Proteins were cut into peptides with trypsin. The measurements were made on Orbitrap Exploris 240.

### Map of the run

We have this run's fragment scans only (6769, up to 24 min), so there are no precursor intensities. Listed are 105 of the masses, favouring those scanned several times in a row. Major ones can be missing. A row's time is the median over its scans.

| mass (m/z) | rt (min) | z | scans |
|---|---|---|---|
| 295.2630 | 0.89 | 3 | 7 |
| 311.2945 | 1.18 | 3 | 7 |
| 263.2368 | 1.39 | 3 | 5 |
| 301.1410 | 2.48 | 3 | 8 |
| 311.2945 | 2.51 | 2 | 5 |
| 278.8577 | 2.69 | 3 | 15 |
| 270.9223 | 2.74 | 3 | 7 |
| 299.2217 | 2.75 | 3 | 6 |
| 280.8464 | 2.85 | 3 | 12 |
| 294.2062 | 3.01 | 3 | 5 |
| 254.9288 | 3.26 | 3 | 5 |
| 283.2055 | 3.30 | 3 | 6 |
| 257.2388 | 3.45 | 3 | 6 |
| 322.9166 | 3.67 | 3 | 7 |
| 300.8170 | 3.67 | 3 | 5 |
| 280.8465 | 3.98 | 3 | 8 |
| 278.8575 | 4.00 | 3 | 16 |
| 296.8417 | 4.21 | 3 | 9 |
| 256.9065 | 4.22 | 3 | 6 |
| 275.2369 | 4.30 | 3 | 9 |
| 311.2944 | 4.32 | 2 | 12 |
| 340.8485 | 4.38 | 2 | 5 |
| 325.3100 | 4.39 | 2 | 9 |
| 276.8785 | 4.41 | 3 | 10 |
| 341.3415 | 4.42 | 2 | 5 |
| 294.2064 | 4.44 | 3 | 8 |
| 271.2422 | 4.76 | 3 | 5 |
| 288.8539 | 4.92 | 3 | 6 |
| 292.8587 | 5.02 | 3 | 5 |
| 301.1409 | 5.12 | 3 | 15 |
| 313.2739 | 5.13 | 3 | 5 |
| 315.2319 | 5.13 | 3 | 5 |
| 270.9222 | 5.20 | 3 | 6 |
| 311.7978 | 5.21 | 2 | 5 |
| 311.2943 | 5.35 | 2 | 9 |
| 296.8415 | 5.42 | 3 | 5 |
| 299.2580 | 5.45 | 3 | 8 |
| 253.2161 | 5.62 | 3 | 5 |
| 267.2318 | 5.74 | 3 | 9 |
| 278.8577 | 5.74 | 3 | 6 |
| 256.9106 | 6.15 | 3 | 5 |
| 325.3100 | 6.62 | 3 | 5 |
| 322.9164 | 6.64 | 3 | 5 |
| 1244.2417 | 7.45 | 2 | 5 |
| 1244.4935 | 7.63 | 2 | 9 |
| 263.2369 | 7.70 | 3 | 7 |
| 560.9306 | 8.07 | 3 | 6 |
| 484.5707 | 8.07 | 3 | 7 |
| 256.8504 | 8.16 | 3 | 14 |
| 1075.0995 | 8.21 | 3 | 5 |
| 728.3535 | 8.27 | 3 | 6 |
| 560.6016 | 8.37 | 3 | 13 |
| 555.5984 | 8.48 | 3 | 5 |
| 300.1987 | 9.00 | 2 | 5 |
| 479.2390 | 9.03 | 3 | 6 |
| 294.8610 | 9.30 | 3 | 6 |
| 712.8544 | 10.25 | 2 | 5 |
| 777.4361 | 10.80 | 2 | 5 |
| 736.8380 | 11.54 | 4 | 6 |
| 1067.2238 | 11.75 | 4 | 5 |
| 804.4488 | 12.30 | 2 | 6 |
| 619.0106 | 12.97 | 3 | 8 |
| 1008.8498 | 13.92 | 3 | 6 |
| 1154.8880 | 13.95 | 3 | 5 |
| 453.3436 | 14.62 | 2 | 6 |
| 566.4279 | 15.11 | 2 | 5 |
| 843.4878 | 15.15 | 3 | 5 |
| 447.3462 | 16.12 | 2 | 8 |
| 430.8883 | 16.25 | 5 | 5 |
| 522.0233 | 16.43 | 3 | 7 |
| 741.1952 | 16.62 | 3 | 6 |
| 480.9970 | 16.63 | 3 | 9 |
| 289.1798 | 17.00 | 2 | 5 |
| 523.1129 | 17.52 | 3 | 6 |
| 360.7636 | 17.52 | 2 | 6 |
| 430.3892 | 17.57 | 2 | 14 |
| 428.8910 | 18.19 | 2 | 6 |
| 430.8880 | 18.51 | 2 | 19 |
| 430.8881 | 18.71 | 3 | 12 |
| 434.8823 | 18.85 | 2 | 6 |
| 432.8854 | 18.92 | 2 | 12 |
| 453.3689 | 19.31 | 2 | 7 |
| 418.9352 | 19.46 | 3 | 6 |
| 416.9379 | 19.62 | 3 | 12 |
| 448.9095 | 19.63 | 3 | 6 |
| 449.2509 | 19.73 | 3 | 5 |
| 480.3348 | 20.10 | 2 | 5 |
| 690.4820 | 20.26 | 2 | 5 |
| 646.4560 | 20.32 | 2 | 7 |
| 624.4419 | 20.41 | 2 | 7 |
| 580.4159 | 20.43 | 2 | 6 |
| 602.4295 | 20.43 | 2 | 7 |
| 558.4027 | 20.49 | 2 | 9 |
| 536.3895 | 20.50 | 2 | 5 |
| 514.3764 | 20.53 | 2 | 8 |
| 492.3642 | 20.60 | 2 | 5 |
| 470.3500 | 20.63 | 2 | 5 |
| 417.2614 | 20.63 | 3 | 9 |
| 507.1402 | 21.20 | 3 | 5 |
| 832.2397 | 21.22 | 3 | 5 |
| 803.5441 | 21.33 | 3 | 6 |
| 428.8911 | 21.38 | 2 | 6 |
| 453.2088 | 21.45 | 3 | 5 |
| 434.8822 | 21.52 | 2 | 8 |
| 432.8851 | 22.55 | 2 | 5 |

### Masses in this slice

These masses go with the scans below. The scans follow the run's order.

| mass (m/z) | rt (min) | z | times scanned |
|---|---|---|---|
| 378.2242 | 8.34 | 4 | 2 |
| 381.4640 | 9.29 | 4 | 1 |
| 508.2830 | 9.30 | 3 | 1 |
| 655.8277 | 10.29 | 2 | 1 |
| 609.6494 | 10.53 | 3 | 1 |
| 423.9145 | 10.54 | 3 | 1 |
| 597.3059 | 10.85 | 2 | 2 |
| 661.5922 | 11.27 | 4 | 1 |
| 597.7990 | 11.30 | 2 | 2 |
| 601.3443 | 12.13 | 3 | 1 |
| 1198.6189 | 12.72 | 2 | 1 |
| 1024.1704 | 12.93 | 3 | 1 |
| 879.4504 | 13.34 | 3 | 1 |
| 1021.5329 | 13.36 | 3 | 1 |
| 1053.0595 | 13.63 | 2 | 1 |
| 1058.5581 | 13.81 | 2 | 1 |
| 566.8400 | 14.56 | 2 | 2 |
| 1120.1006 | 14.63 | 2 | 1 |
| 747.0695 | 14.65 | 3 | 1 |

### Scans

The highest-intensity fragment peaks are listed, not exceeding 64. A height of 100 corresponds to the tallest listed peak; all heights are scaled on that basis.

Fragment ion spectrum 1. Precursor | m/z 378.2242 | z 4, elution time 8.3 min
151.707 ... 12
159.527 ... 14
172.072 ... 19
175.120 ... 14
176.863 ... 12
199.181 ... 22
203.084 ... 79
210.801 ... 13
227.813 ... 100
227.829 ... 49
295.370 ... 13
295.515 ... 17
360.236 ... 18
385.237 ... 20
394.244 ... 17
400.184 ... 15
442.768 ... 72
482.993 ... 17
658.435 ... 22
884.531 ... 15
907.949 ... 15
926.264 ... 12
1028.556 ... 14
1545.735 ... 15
Leading candidate: IINGEVPEGLKGKR
Certainty: 0.90
Fragment matches: y1 (175.120); a2 (199.181); y8^3 (295.515); y3 (360.236); y7-18^2 (385.237); y7^2 (394.244); int NGEV (400.184); y8^2 (442.768); y6 (658.435); y8 (884.531)

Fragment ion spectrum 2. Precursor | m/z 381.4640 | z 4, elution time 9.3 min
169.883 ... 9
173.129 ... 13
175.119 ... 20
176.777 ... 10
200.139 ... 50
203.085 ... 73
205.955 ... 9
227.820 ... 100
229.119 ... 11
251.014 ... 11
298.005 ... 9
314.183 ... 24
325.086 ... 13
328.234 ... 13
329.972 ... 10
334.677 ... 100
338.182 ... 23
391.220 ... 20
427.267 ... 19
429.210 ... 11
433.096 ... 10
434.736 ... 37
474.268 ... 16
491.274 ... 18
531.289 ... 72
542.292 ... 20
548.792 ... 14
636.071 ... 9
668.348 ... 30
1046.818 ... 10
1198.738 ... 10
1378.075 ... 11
Leading candidate: AKNIDLSLHGAIDR
Certainty: 0.99
Fragment matches: y1 (175.119); b2 (200.139); int ID (229.119); b3 (314.183); y6^2 (334.677); int SLH (338.182); y7^2 (391.220); b4 (427.267); y8^2 (434.736); y4 (474.268); y9^2 (491.274); y5 (531.289); b5 (542.292); y10^2 (548.792); y6 (668.348)

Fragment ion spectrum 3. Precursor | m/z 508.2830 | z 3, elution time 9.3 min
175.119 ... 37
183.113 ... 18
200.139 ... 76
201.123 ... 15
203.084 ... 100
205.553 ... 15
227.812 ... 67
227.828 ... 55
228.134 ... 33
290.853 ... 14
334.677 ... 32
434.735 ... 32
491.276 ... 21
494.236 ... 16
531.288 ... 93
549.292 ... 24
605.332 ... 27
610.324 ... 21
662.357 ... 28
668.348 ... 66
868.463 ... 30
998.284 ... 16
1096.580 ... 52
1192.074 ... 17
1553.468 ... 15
The same neutral mass as scan 2, at another charge and at about the same time. Shared peaks include scan 2's b2, y1, y5, y6, y6^2, y8^2 and y9^2.
Leading candidate: AKNIDLSLHGAIDR
Certainty: 0.99
Fragment matches: y1 (175.119); b2-17 (183.113); b2 (200.139); int LS (201.123); int NI (228.134); y6^2 (334.677); y8^2 (434.735); y9^2 (491.276); y5 (531.288); y11^2 (605.332); y12^2 (662.357); y6 (668.348); y8 (868.463); y10 (1096.580)

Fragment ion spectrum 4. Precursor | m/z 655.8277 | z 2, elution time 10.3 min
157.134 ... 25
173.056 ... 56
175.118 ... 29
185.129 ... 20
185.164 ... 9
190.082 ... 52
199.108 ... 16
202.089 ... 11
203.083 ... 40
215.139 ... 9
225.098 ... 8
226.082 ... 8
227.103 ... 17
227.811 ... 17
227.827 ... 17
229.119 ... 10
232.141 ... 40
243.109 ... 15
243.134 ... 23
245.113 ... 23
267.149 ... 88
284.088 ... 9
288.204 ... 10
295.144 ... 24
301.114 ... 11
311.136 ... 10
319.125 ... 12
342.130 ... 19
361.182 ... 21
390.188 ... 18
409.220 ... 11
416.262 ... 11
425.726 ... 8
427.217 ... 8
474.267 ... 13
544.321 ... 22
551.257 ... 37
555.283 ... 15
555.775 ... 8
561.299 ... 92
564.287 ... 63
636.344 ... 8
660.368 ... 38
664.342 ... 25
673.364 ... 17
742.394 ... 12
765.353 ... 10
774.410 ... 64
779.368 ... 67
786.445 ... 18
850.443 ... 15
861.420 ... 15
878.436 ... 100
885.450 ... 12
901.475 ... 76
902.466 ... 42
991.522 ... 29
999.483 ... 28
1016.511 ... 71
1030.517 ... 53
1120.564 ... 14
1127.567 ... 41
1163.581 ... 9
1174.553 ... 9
Leading candidate: FFNQNVSLEGR
Certainty: 0.99
Fragment matches: y1 (175.118); y2 (232.141); a2 (267.149); b2 (295.144); y3 (361.182); y4 (474.267); y5 (561.299); y6 (660.368); y7 (774.410); y8-17 (885.450); y8 (902.466); y9-17 (999.483); y9 (1016.511); y10 (1163.581)

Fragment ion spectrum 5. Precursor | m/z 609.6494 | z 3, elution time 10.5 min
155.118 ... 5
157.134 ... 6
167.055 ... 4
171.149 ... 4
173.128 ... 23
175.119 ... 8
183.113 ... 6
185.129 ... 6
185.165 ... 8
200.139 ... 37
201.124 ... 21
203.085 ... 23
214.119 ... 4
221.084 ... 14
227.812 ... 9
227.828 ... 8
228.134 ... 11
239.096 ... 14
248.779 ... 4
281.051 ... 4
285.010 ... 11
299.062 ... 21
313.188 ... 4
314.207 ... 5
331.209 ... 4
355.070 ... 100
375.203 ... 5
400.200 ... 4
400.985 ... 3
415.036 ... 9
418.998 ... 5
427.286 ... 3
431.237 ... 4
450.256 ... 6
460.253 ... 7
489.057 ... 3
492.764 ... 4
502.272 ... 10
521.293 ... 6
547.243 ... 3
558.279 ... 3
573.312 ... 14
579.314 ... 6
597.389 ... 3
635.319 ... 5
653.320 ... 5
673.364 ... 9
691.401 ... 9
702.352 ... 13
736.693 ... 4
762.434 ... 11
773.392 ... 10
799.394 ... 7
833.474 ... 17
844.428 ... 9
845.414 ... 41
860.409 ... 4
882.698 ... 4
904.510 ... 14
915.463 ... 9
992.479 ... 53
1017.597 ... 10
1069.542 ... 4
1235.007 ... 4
Leading candidate: EQIQTAQLAAAEAAANAR
Certainty: 0.90
Fragment matches: y1 (175.119); y4 (431.237); y5 (502.272); y6 (573.312); b6-18 (653.320); y7 (702.352); y8 (773.392); b7 (799.394); y9 (844.428); y10 (915.463)

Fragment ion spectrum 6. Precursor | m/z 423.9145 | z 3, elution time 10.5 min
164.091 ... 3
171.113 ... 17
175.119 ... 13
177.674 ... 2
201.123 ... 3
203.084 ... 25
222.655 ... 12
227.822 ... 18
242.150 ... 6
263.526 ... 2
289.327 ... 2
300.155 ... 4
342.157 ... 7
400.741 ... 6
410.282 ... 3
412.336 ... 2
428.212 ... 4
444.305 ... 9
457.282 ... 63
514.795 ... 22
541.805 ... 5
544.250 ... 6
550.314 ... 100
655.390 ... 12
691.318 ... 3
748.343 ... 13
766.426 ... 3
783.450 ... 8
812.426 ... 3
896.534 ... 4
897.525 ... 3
Leading candidate: GIADIQLDRLR
Certainty: 0.99
Fragment matches: b2 (171.113); y1 (175.119); y3^2 (222.655); b3 (242.150); int IAD (300.155); y6^2 (400.741); int ADIQ (428.212); y3 (444.305); y7^2 (457.282); y8^2 (514.795); y9-17^2 (541.805); y9^2 (550.314); y5-17 (655.390); y6-17 (783.450); y7-17 (896.534)

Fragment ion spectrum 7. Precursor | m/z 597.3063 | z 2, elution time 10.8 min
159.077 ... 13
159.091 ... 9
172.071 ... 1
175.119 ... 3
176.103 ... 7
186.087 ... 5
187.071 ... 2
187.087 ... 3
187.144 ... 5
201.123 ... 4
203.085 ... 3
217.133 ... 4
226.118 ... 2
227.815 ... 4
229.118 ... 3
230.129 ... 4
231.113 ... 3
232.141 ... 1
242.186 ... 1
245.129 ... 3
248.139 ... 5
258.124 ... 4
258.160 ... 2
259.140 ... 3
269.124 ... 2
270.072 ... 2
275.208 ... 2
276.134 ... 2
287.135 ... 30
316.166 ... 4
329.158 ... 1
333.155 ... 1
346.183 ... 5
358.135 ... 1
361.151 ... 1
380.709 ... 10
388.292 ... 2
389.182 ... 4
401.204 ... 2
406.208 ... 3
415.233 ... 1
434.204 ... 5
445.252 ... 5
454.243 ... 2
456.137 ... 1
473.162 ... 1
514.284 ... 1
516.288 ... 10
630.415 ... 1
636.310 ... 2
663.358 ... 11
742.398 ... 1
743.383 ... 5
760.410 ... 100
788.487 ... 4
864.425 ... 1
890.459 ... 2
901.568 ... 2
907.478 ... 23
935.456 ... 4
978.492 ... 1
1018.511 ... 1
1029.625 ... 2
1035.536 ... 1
Leading candidate: TGQFPFAVNGR
Certainty: 0.99
Fragment matches: b2 (159.077); int NG (172.071); y1 (175.119); int GQ (186.087); int FP-28 (217.133); y2 (232.141); int FP (245.129); int QF-28 (248.139); a3 (259.140); b3-18 (269.124); int QF (276.134); b3 (287.135); int PFA (316.166); y3-17 (329.158); int GQF (333.155); y3 (346.183); y7^2 (380.709); a4 (406.208); int PFAV (415.233); b4 (434.204); y4 (445.252); y8^2 (454.243); y5 (516.288); y6 (663.358); y7-17 (743.383); y7 (760.410); y8-17 (890.459); y8 (907.478); y9-17 (1018.511); y9 (1035.536)

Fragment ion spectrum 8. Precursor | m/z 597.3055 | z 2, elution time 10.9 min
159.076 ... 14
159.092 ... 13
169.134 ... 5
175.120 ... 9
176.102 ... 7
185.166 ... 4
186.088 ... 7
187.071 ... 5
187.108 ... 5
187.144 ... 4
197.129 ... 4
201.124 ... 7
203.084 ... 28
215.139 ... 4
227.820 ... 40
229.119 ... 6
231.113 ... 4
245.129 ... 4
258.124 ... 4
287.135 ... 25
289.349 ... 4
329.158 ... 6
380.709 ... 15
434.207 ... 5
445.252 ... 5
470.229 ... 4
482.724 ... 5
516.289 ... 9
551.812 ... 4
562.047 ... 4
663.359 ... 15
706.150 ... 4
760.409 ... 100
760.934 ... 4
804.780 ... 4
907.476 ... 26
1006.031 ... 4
Same precursor as scan 7 and at about the same time. The peaks in common include scan 7's b4, y1, y4, y5, y6, y7, y7^2 and y8.
Leading candidate: TGQFPFAVNGR
Certainty: 0.99
Fragment matches: b2 (159.076); y1 (175.120); int GQ (186.088); int FP (245.129); b3 (287.135); y3-17 (329.158); y7^2 (380.709); b4 (434.207); y4 (445.252); y5 (516.289); y6 (663.359); y7 (760.409); y8 (907.476)

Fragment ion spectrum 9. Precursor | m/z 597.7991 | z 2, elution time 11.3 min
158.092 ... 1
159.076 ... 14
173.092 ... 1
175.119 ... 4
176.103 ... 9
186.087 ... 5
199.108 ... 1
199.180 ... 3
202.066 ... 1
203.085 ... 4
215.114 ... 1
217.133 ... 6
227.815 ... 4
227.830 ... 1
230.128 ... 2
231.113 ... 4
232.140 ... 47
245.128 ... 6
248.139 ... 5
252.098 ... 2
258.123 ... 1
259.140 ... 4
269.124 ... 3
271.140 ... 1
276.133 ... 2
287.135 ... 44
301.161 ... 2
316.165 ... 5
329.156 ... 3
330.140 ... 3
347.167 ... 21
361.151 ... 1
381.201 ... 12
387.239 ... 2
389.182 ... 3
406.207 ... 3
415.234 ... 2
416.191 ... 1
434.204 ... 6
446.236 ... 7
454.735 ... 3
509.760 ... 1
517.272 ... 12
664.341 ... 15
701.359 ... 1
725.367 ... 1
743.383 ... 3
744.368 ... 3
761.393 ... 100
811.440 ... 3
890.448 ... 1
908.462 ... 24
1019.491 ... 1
Compared with scan 7, the neutral mass is about 0.99 Da heavier. Recurring here: that scan's b2, b3, b4, y1 and y2. Shifted by that mass: that scan's y3 to 347.167, y4 to 446.236, y5 to 517.272, y6 to 664.341, y7 to 761.393.
Leading candidate: TGQFPFAVN(deam)GR
Certainty: 0.99
Fragment matches: y1-17 (158.092); b2 (159.076); y1 (175.119); int GQ (186.087); y2-17 (215.114); int FP-28 (217.133); y2 (232.140); int FP (245.128); int QF-28 (248.139); y5^2 (259.140); b3-18 (269.124); int QF (276.133); b3 (287.135); int PFA (316.165); y3-18 (329.156); y3-17 (330.140); y3 (347.167); y7^2 (381.201); a4 (406.207); int PFAV (415.234); b4-18 (416.191); b4 (434.204); y4 (446.236); y8^2 (454.735); y5 (517.272); y6 (664.341); y7-17 (744.368); y7 (761.393); y8 (908.462); y9-17 (1019.491)

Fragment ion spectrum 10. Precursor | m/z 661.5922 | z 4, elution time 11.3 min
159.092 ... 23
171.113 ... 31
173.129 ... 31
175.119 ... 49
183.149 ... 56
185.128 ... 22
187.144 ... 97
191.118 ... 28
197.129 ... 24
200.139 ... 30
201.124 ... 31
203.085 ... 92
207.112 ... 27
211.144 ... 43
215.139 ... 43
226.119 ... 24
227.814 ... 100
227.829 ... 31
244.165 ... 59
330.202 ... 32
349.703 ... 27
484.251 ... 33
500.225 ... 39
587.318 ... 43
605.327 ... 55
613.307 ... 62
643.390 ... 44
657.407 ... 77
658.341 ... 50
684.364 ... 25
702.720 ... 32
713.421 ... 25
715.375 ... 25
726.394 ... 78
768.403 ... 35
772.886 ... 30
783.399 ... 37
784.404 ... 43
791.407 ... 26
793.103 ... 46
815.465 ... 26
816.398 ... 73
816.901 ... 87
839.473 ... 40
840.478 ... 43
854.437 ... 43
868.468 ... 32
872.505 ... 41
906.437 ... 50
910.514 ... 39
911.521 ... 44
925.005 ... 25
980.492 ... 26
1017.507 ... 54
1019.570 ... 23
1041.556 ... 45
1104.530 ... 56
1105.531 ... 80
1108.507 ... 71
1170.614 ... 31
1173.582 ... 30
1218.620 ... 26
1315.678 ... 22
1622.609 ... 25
Leading candidate: AYQHILLAVDDSPISYAAVEHAEK picked at isotope +3
Certainty: 0.90
Fragment matches: a2 (207.112); y4 (484.251); b4 (500.225); b5 (613.307); b6 (726.394); y7 (783.399); y7+i (784.404); b7 (839.473); b7+i (840.478); y8 (854.437); b8 (910.514); b8+i (911.521); y9 (1017.507); y10 (1104.530); y10+i (1105.531)

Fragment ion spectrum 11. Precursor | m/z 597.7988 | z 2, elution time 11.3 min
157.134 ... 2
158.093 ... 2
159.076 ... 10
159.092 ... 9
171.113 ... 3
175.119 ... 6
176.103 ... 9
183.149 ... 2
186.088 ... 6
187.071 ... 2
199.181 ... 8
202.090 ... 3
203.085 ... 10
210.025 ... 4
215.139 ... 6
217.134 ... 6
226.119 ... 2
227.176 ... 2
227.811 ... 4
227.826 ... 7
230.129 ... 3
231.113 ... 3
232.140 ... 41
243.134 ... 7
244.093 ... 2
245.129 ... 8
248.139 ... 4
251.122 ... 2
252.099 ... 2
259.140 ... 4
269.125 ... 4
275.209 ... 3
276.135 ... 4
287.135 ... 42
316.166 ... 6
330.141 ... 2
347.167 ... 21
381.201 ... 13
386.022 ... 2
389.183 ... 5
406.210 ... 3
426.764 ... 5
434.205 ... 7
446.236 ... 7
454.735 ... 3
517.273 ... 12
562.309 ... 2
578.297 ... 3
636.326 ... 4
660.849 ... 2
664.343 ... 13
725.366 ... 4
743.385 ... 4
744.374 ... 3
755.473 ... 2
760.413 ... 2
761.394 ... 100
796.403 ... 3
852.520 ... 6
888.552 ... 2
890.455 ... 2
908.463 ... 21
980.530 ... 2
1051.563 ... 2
The same precursor as scan 9 and at about the same time. Recurring here: scan 9's y4, y5, y5^2, y6, y7, y7^2, y8 and y8^2.
Leading candidate: TGQFPFAVN(deam)GR
Certainty: 0.99
Fragment matches: y1-17 (158.093); b2 (159.076); int AV (171.113); y1 (175.119); int GQ (186.088); int FP-28 (217.134); y2 (232.140); int FP (245.129); int QF-28 (248.139); y5^2 (259.140); b3-18 (269.125); int QF (276.135); b3 (287.135); int PFA (316.166); y3-17 (330.141); y3 (347.167); y7^2 (381.201); a4 (406.210); b4 (434.205); y4 (446.236); y8^2 (454.735); y5 (517.273); y6 (664.343); y7-17 (744.374); y7 (761.394); y8 (908.463)

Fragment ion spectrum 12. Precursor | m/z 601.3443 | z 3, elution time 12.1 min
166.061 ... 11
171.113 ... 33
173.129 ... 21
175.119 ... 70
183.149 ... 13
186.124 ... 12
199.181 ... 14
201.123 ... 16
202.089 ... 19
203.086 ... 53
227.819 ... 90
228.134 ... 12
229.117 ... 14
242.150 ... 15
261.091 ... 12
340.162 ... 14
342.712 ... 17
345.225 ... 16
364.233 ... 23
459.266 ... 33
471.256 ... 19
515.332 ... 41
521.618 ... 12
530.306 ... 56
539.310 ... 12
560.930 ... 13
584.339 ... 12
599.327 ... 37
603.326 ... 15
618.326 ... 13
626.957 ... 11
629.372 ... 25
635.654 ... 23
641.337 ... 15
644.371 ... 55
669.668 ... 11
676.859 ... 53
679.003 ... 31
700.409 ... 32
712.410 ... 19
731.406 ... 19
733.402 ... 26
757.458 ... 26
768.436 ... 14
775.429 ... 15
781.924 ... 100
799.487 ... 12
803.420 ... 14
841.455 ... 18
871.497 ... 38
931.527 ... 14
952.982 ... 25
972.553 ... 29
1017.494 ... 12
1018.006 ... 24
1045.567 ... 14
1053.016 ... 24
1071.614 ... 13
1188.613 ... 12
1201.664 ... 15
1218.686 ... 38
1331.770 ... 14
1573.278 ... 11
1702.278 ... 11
Leading candidate: IGDGKIFVTNLEQVIR
Certainty: 0.99
Fragment matches: b2 (171.113); y1 (175.119); b5 (471.256); y4 (515.332); b6 (584.339); y5 (644.371); b7 (731.406); y6 (757.458); y7 (871.497); b9 (931.527); y8 (972.553); b10 (1045.567); y9 (1071.614); y10-17 (1201.664); y10 (1218.686); y11 (1331.770)

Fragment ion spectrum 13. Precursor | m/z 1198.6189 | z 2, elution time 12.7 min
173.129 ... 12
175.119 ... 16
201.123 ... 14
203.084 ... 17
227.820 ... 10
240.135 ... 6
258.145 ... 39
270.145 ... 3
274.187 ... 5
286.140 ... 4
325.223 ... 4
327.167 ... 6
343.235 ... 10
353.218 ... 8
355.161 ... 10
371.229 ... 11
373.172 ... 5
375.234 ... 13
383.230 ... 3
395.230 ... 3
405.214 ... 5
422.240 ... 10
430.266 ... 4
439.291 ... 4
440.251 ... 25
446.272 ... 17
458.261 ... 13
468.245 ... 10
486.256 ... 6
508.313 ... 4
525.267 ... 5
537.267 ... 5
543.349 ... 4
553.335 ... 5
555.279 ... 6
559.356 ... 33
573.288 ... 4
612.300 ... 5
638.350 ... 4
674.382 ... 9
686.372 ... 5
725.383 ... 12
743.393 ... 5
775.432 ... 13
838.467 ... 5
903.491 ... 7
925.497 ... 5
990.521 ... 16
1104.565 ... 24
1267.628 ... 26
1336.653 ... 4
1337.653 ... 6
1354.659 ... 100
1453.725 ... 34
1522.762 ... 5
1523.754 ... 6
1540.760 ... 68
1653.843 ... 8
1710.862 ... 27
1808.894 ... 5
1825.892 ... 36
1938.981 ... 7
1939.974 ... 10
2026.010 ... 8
Leading candidate: SLGLSIDGLSVSYNSQTDLATVR
Certainty: 0.99
Fragment matches: a2 (173.129); y1 (175.119); b2 (201.123); b3-18 (240.135); b3 (258.145); y2 (274.187); int IDG (286.140); a4 (343.235); b4-18 (353.218); b4 (371.229); int SIDG (373.172); y3 (375.234); a5 (430.266); b5-18 (440.251); y4 (446.272); b5 (458.261); b6-18 (553.335); y5 (559.356); y6 (674.382); b7 (686.372); b8-18 (725.383); b8 (743.393); y7 (775.432); b9-18 (838.467); y8 (903.491); b10-18 (925.497); y9 (990.521); y10 (1104.565); y11 (1267.628); y12-18 (1336.653); y12-18+i (1337.653); y12 (1354.659); y13 (1453.725); y14-18 (1522.762); y14-18+i (1523.754); y14 (1540.760); y15 (1653.843); y16 (1710.862); y17 (1825.892); y18 (1938.981); y18+i (1939.974); y19 (2026.010)

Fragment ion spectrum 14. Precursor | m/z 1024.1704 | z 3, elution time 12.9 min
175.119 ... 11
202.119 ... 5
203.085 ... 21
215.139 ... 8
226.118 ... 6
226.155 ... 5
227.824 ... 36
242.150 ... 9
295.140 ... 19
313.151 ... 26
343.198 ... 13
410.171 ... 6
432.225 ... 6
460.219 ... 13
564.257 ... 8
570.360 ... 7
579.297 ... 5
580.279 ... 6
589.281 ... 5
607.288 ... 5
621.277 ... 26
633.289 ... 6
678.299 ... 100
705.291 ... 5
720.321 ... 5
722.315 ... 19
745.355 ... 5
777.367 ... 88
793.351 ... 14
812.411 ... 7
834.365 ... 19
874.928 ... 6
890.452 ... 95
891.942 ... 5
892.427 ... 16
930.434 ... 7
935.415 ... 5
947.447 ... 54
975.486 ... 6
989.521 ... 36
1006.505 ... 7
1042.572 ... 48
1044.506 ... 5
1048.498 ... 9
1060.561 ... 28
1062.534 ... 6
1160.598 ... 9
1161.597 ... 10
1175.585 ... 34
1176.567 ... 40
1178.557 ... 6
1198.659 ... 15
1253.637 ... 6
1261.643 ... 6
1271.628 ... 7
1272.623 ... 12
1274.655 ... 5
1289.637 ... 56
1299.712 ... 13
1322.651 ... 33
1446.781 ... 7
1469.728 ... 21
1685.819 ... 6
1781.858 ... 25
Leading candidate: GALTPKEDYSNIPSQFFDAVIVGGGGSGMR
Certainty: 0.99
Fragment matches: y1 (175.119); int LT (215.139); int PK (226.155); b3 (242.150); int PSQ-18 (295.140); int PSQ (313.151); b4 (343.198); int FFD (410.171); int PSQF (460.219); y6 (564.257); y13-18^2 (579.297); int PSQFF (607.288); y7 (621.277); int PKEDY (633.289); y8 (678.299); int PKEDYS (720.321); int PSQFFD (722.315); y9 (777.367); b8 (812.411); b16^2 (874.928); y10 (890.452); b9 (975.486); y11 (989.521); b10-18 (1044.506); y12 (1060.561); y13 (1175.585); y23-18^2 (1178.557); a12 (1261.643); b12-18 (1271.628); b12-17 (1272.623); b12 (1289.637); y14 (1322.651); y15 (1469.728); y18 (1781.858)

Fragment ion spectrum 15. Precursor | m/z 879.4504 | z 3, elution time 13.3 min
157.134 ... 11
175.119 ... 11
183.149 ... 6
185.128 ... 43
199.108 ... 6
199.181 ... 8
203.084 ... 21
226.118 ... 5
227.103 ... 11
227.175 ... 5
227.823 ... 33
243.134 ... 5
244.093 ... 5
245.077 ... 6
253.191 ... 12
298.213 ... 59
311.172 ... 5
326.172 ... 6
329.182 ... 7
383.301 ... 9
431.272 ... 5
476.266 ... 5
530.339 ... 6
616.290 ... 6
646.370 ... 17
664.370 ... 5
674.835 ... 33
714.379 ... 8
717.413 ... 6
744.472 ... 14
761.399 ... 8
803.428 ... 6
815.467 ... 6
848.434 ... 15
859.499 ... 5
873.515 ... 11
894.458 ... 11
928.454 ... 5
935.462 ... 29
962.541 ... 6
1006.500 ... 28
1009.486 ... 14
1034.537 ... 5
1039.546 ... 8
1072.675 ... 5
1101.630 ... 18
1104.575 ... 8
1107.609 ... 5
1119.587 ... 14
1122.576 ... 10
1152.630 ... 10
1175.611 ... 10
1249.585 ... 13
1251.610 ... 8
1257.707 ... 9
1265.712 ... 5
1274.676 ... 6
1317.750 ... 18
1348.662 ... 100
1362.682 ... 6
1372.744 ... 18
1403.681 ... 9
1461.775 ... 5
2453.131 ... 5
Leading candidate: IEKFDAVENIDEIIASSDGIMVAR picked at isotope +1
Certainty: 0.90
Fragment matches: y1 (175.119); b2 (243.134); int IIA (298.213); y4 (476.266); y6 (646.370); y7 (761.399); b7 (803.428); y8 (848.434); b16^2 (894.458); y9 (935.462); y10 (1006.500); y11 (1119.587); b12 (1403.681)

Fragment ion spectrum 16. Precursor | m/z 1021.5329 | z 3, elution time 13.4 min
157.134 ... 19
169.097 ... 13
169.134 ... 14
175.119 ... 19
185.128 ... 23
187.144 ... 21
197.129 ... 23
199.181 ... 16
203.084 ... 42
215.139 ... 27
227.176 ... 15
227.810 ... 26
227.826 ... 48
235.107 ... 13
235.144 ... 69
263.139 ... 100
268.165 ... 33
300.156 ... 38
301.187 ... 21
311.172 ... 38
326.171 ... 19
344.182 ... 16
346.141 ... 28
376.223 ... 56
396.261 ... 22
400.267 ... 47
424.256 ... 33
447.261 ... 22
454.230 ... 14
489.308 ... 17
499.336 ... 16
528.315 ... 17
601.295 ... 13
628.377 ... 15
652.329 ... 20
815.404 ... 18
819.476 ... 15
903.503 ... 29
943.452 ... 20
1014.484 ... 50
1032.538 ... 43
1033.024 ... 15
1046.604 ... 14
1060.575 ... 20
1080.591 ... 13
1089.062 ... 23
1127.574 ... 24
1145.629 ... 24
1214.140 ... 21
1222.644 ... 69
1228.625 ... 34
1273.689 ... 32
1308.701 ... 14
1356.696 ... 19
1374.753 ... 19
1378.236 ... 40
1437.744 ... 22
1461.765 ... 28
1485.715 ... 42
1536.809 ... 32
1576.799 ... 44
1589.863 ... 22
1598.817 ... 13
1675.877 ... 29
Leading candidate: ALDFTAPAVLGNNEIVEDFNLYKNIGPK
Certainty: 0.90
Fragment matches: a2 (157.134); b2 (185.128); int PAV (268.165); b3 (300.156); y3 (301.187); y4-18 (396.261); y5 (528.315); b6-18 (601.295); y7 (819.476); y18^2 (1032.538); y9 (1046.604); y19^2 (1089.062); y22-17^2 (1214.140); y22^2 (1222.644); y11 (1308.701); y12 (1437.744); y13 (1536.809)

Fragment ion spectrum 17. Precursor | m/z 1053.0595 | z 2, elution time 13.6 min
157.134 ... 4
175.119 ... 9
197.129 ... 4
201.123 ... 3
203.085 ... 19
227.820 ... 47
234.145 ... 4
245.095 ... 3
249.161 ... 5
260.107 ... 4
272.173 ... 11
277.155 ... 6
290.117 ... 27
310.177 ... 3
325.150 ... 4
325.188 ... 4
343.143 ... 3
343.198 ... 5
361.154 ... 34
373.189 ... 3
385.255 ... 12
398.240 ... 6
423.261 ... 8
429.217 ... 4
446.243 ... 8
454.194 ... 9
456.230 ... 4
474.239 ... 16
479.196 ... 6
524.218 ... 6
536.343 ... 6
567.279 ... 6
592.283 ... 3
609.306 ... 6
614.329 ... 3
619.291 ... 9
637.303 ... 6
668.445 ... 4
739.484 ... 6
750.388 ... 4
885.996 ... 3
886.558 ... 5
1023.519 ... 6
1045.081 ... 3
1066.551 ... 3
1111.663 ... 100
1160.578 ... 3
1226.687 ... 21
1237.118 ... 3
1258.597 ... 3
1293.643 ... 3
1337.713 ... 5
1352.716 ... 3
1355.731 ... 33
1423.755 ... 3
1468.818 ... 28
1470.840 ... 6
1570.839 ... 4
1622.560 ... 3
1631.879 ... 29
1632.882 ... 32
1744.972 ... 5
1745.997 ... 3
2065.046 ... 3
Leading candidate: TGMAIYIEDPQFAGLILPR
Certainty: 0.99
Fragment matches: y1 (175.119); int MA (203.085); int IY-28 (249.161); int GMA (260.107); y2 (272.173); int IY (277.155); b3 (290.117); b4-18 (343.143); b4 (361.154); int PQF (373.189); y3 (385.255); a5 (446.243); b5-18 (456.230); b5 (474.239); a6 (609.306); int PQFAGL (614.329); b6-18 (619.291); b6 (637.303); y6 (668.445); y7 (739.484); b7 (750.388); y8 (886.558); y10 (1111.663); y11 (1226.687); y12-18 (1337.713); y12 (1355.731); y13 (1468.818); y14 (1631.879); y14+i (1632.882); y15 (1744.972)

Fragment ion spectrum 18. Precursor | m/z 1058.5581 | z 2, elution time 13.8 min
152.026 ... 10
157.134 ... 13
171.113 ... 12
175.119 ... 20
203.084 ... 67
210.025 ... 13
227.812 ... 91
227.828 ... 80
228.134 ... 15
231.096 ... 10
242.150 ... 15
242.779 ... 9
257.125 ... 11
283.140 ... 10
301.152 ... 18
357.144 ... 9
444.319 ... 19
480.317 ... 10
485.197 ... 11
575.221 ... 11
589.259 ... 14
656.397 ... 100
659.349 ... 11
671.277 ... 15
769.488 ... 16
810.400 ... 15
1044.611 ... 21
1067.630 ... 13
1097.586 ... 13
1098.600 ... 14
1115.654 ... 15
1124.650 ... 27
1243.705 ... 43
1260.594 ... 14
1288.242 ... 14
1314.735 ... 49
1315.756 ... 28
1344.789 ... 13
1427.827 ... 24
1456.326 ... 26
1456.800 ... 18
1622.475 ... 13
Leading candidate: ETSGAGWLAGAAFQIPDIALK
Certainty: 0.90
Fragment matches: b2 (231.096); int LAG (242.150); b4-18 (357.144); y4 (444.319); b6-18 (485.197); y6 (656.397); b7-18 (671.277); y7 (769.488); y9 (1044.611); y10 (1115.654); y12 (1243.705); y13 (1314.735); y14 (1427.827)

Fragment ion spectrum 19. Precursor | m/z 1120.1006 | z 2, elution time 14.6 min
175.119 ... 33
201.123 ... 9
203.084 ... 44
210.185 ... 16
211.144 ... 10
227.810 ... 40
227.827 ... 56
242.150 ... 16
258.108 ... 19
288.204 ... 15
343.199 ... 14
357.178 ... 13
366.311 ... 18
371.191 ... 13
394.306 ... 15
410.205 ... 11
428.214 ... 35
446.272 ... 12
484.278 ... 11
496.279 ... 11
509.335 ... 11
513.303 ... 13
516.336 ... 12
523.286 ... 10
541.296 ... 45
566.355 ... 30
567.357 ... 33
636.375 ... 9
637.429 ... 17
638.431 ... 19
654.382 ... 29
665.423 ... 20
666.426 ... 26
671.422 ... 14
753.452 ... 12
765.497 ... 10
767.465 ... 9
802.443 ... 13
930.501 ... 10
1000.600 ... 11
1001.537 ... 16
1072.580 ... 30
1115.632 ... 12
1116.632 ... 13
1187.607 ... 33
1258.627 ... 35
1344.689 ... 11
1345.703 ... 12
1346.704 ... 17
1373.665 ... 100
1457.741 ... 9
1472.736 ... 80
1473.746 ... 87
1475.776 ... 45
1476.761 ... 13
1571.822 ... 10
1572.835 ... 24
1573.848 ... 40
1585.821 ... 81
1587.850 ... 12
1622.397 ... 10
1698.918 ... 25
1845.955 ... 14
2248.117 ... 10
Leading candidate: GIAADLILVDADAAQNLESALR
Certainty: 0.98
Fragment matches: y1 (175.119); b3 (242.150); int AAD (258.108); y2 (288.204); int NLE (357.178); int IAAD (371.191); b5-18 (410.205); b5 (428.214); y4 (446.272); a6 (513.303); b6-18 (523.286); b6 (541.296); b7-18 (636.375); b7 (654.382); b8 (767.465); y7 (802.443); y8 (930.501); y9 (1001.537); y10 (1072.580); y11 (1187.607); y13 (1373.665); y14 (1472.736); y14+i (1473.746); y15 (1585.821)

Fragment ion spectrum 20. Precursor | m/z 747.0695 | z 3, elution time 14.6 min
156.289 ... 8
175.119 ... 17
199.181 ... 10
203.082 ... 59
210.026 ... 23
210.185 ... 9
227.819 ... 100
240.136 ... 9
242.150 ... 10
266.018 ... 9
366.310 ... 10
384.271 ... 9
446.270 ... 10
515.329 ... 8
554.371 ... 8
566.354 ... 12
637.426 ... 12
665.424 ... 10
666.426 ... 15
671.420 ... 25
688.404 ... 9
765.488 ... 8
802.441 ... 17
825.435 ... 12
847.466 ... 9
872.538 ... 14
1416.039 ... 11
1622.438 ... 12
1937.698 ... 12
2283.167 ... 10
Same neutral mass as scan 19, in a different charge state and at about the same time. Shared peaks include scan 19's b3, y1, y4 and y7.
Leading candidate: GIAADLILVDADAAQNLESALR
Certainty: 0.60
Fragment matches: y1 (175.119); b3 (242.150); y4 (446.270); y6 (688.404); y7 (802.441)

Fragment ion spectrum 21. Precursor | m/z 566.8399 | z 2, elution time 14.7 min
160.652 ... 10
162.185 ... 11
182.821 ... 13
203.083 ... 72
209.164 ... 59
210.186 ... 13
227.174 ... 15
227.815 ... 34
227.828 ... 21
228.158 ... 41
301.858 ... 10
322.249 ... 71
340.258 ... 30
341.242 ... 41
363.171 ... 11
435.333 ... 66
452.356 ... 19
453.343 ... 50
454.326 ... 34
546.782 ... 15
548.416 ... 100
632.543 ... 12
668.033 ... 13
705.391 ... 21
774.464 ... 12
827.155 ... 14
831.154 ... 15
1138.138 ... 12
Leading candidate: no peptide assigned

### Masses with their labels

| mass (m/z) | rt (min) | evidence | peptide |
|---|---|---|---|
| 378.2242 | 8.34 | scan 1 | IINGEVPEGLKGKR |
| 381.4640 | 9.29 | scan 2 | AKNIDLSLHGAIDR |
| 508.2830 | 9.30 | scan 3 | AKNIDLSLHGAIDR |
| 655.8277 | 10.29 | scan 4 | FFNQNVSLEGR |
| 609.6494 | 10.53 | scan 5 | EQIQTAQLAAAEAAANAR |
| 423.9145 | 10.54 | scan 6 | GIADIQLDRLR |
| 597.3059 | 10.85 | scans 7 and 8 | TGQFPFAVNGR |
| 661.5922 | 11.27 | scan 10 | AYQHILLAVDDSPISYAAVEHAEK picked at isotope +3 |
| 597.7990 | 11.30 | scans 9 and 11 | TGQFPFAVN(deam)GR |
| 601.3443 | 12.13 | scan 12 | IGDGKIFVTNLEQVIR |
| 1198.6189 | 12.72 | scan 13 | SLGLSIDGLSVSYNSQTDLATVR |
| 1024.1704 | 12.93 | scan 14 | GALTPKEDYSNIPSQFFDAVIVGGGGSGMR |
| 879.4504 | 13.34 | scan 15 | IEKFDAVENIDEIIASSDGIMVAR picked at isotope +1 |
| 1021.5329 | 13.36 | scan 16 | ALDFTAPAVLGNNEIVEDFNLYKNIGPK |
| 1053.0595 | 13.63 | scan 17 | TGMAIYIEDPQFAGLILPR |
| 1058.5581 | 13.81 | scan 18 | ETSGAGWLAGAAFQIPDIALK |
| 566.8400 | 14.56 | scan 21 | unlabelled |
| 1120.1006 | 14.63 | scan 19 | GIAADLILVDADAAQNLESALR |
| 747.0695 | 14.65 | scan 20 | GIAADLILVDADAAQNLESALR (uncertain) |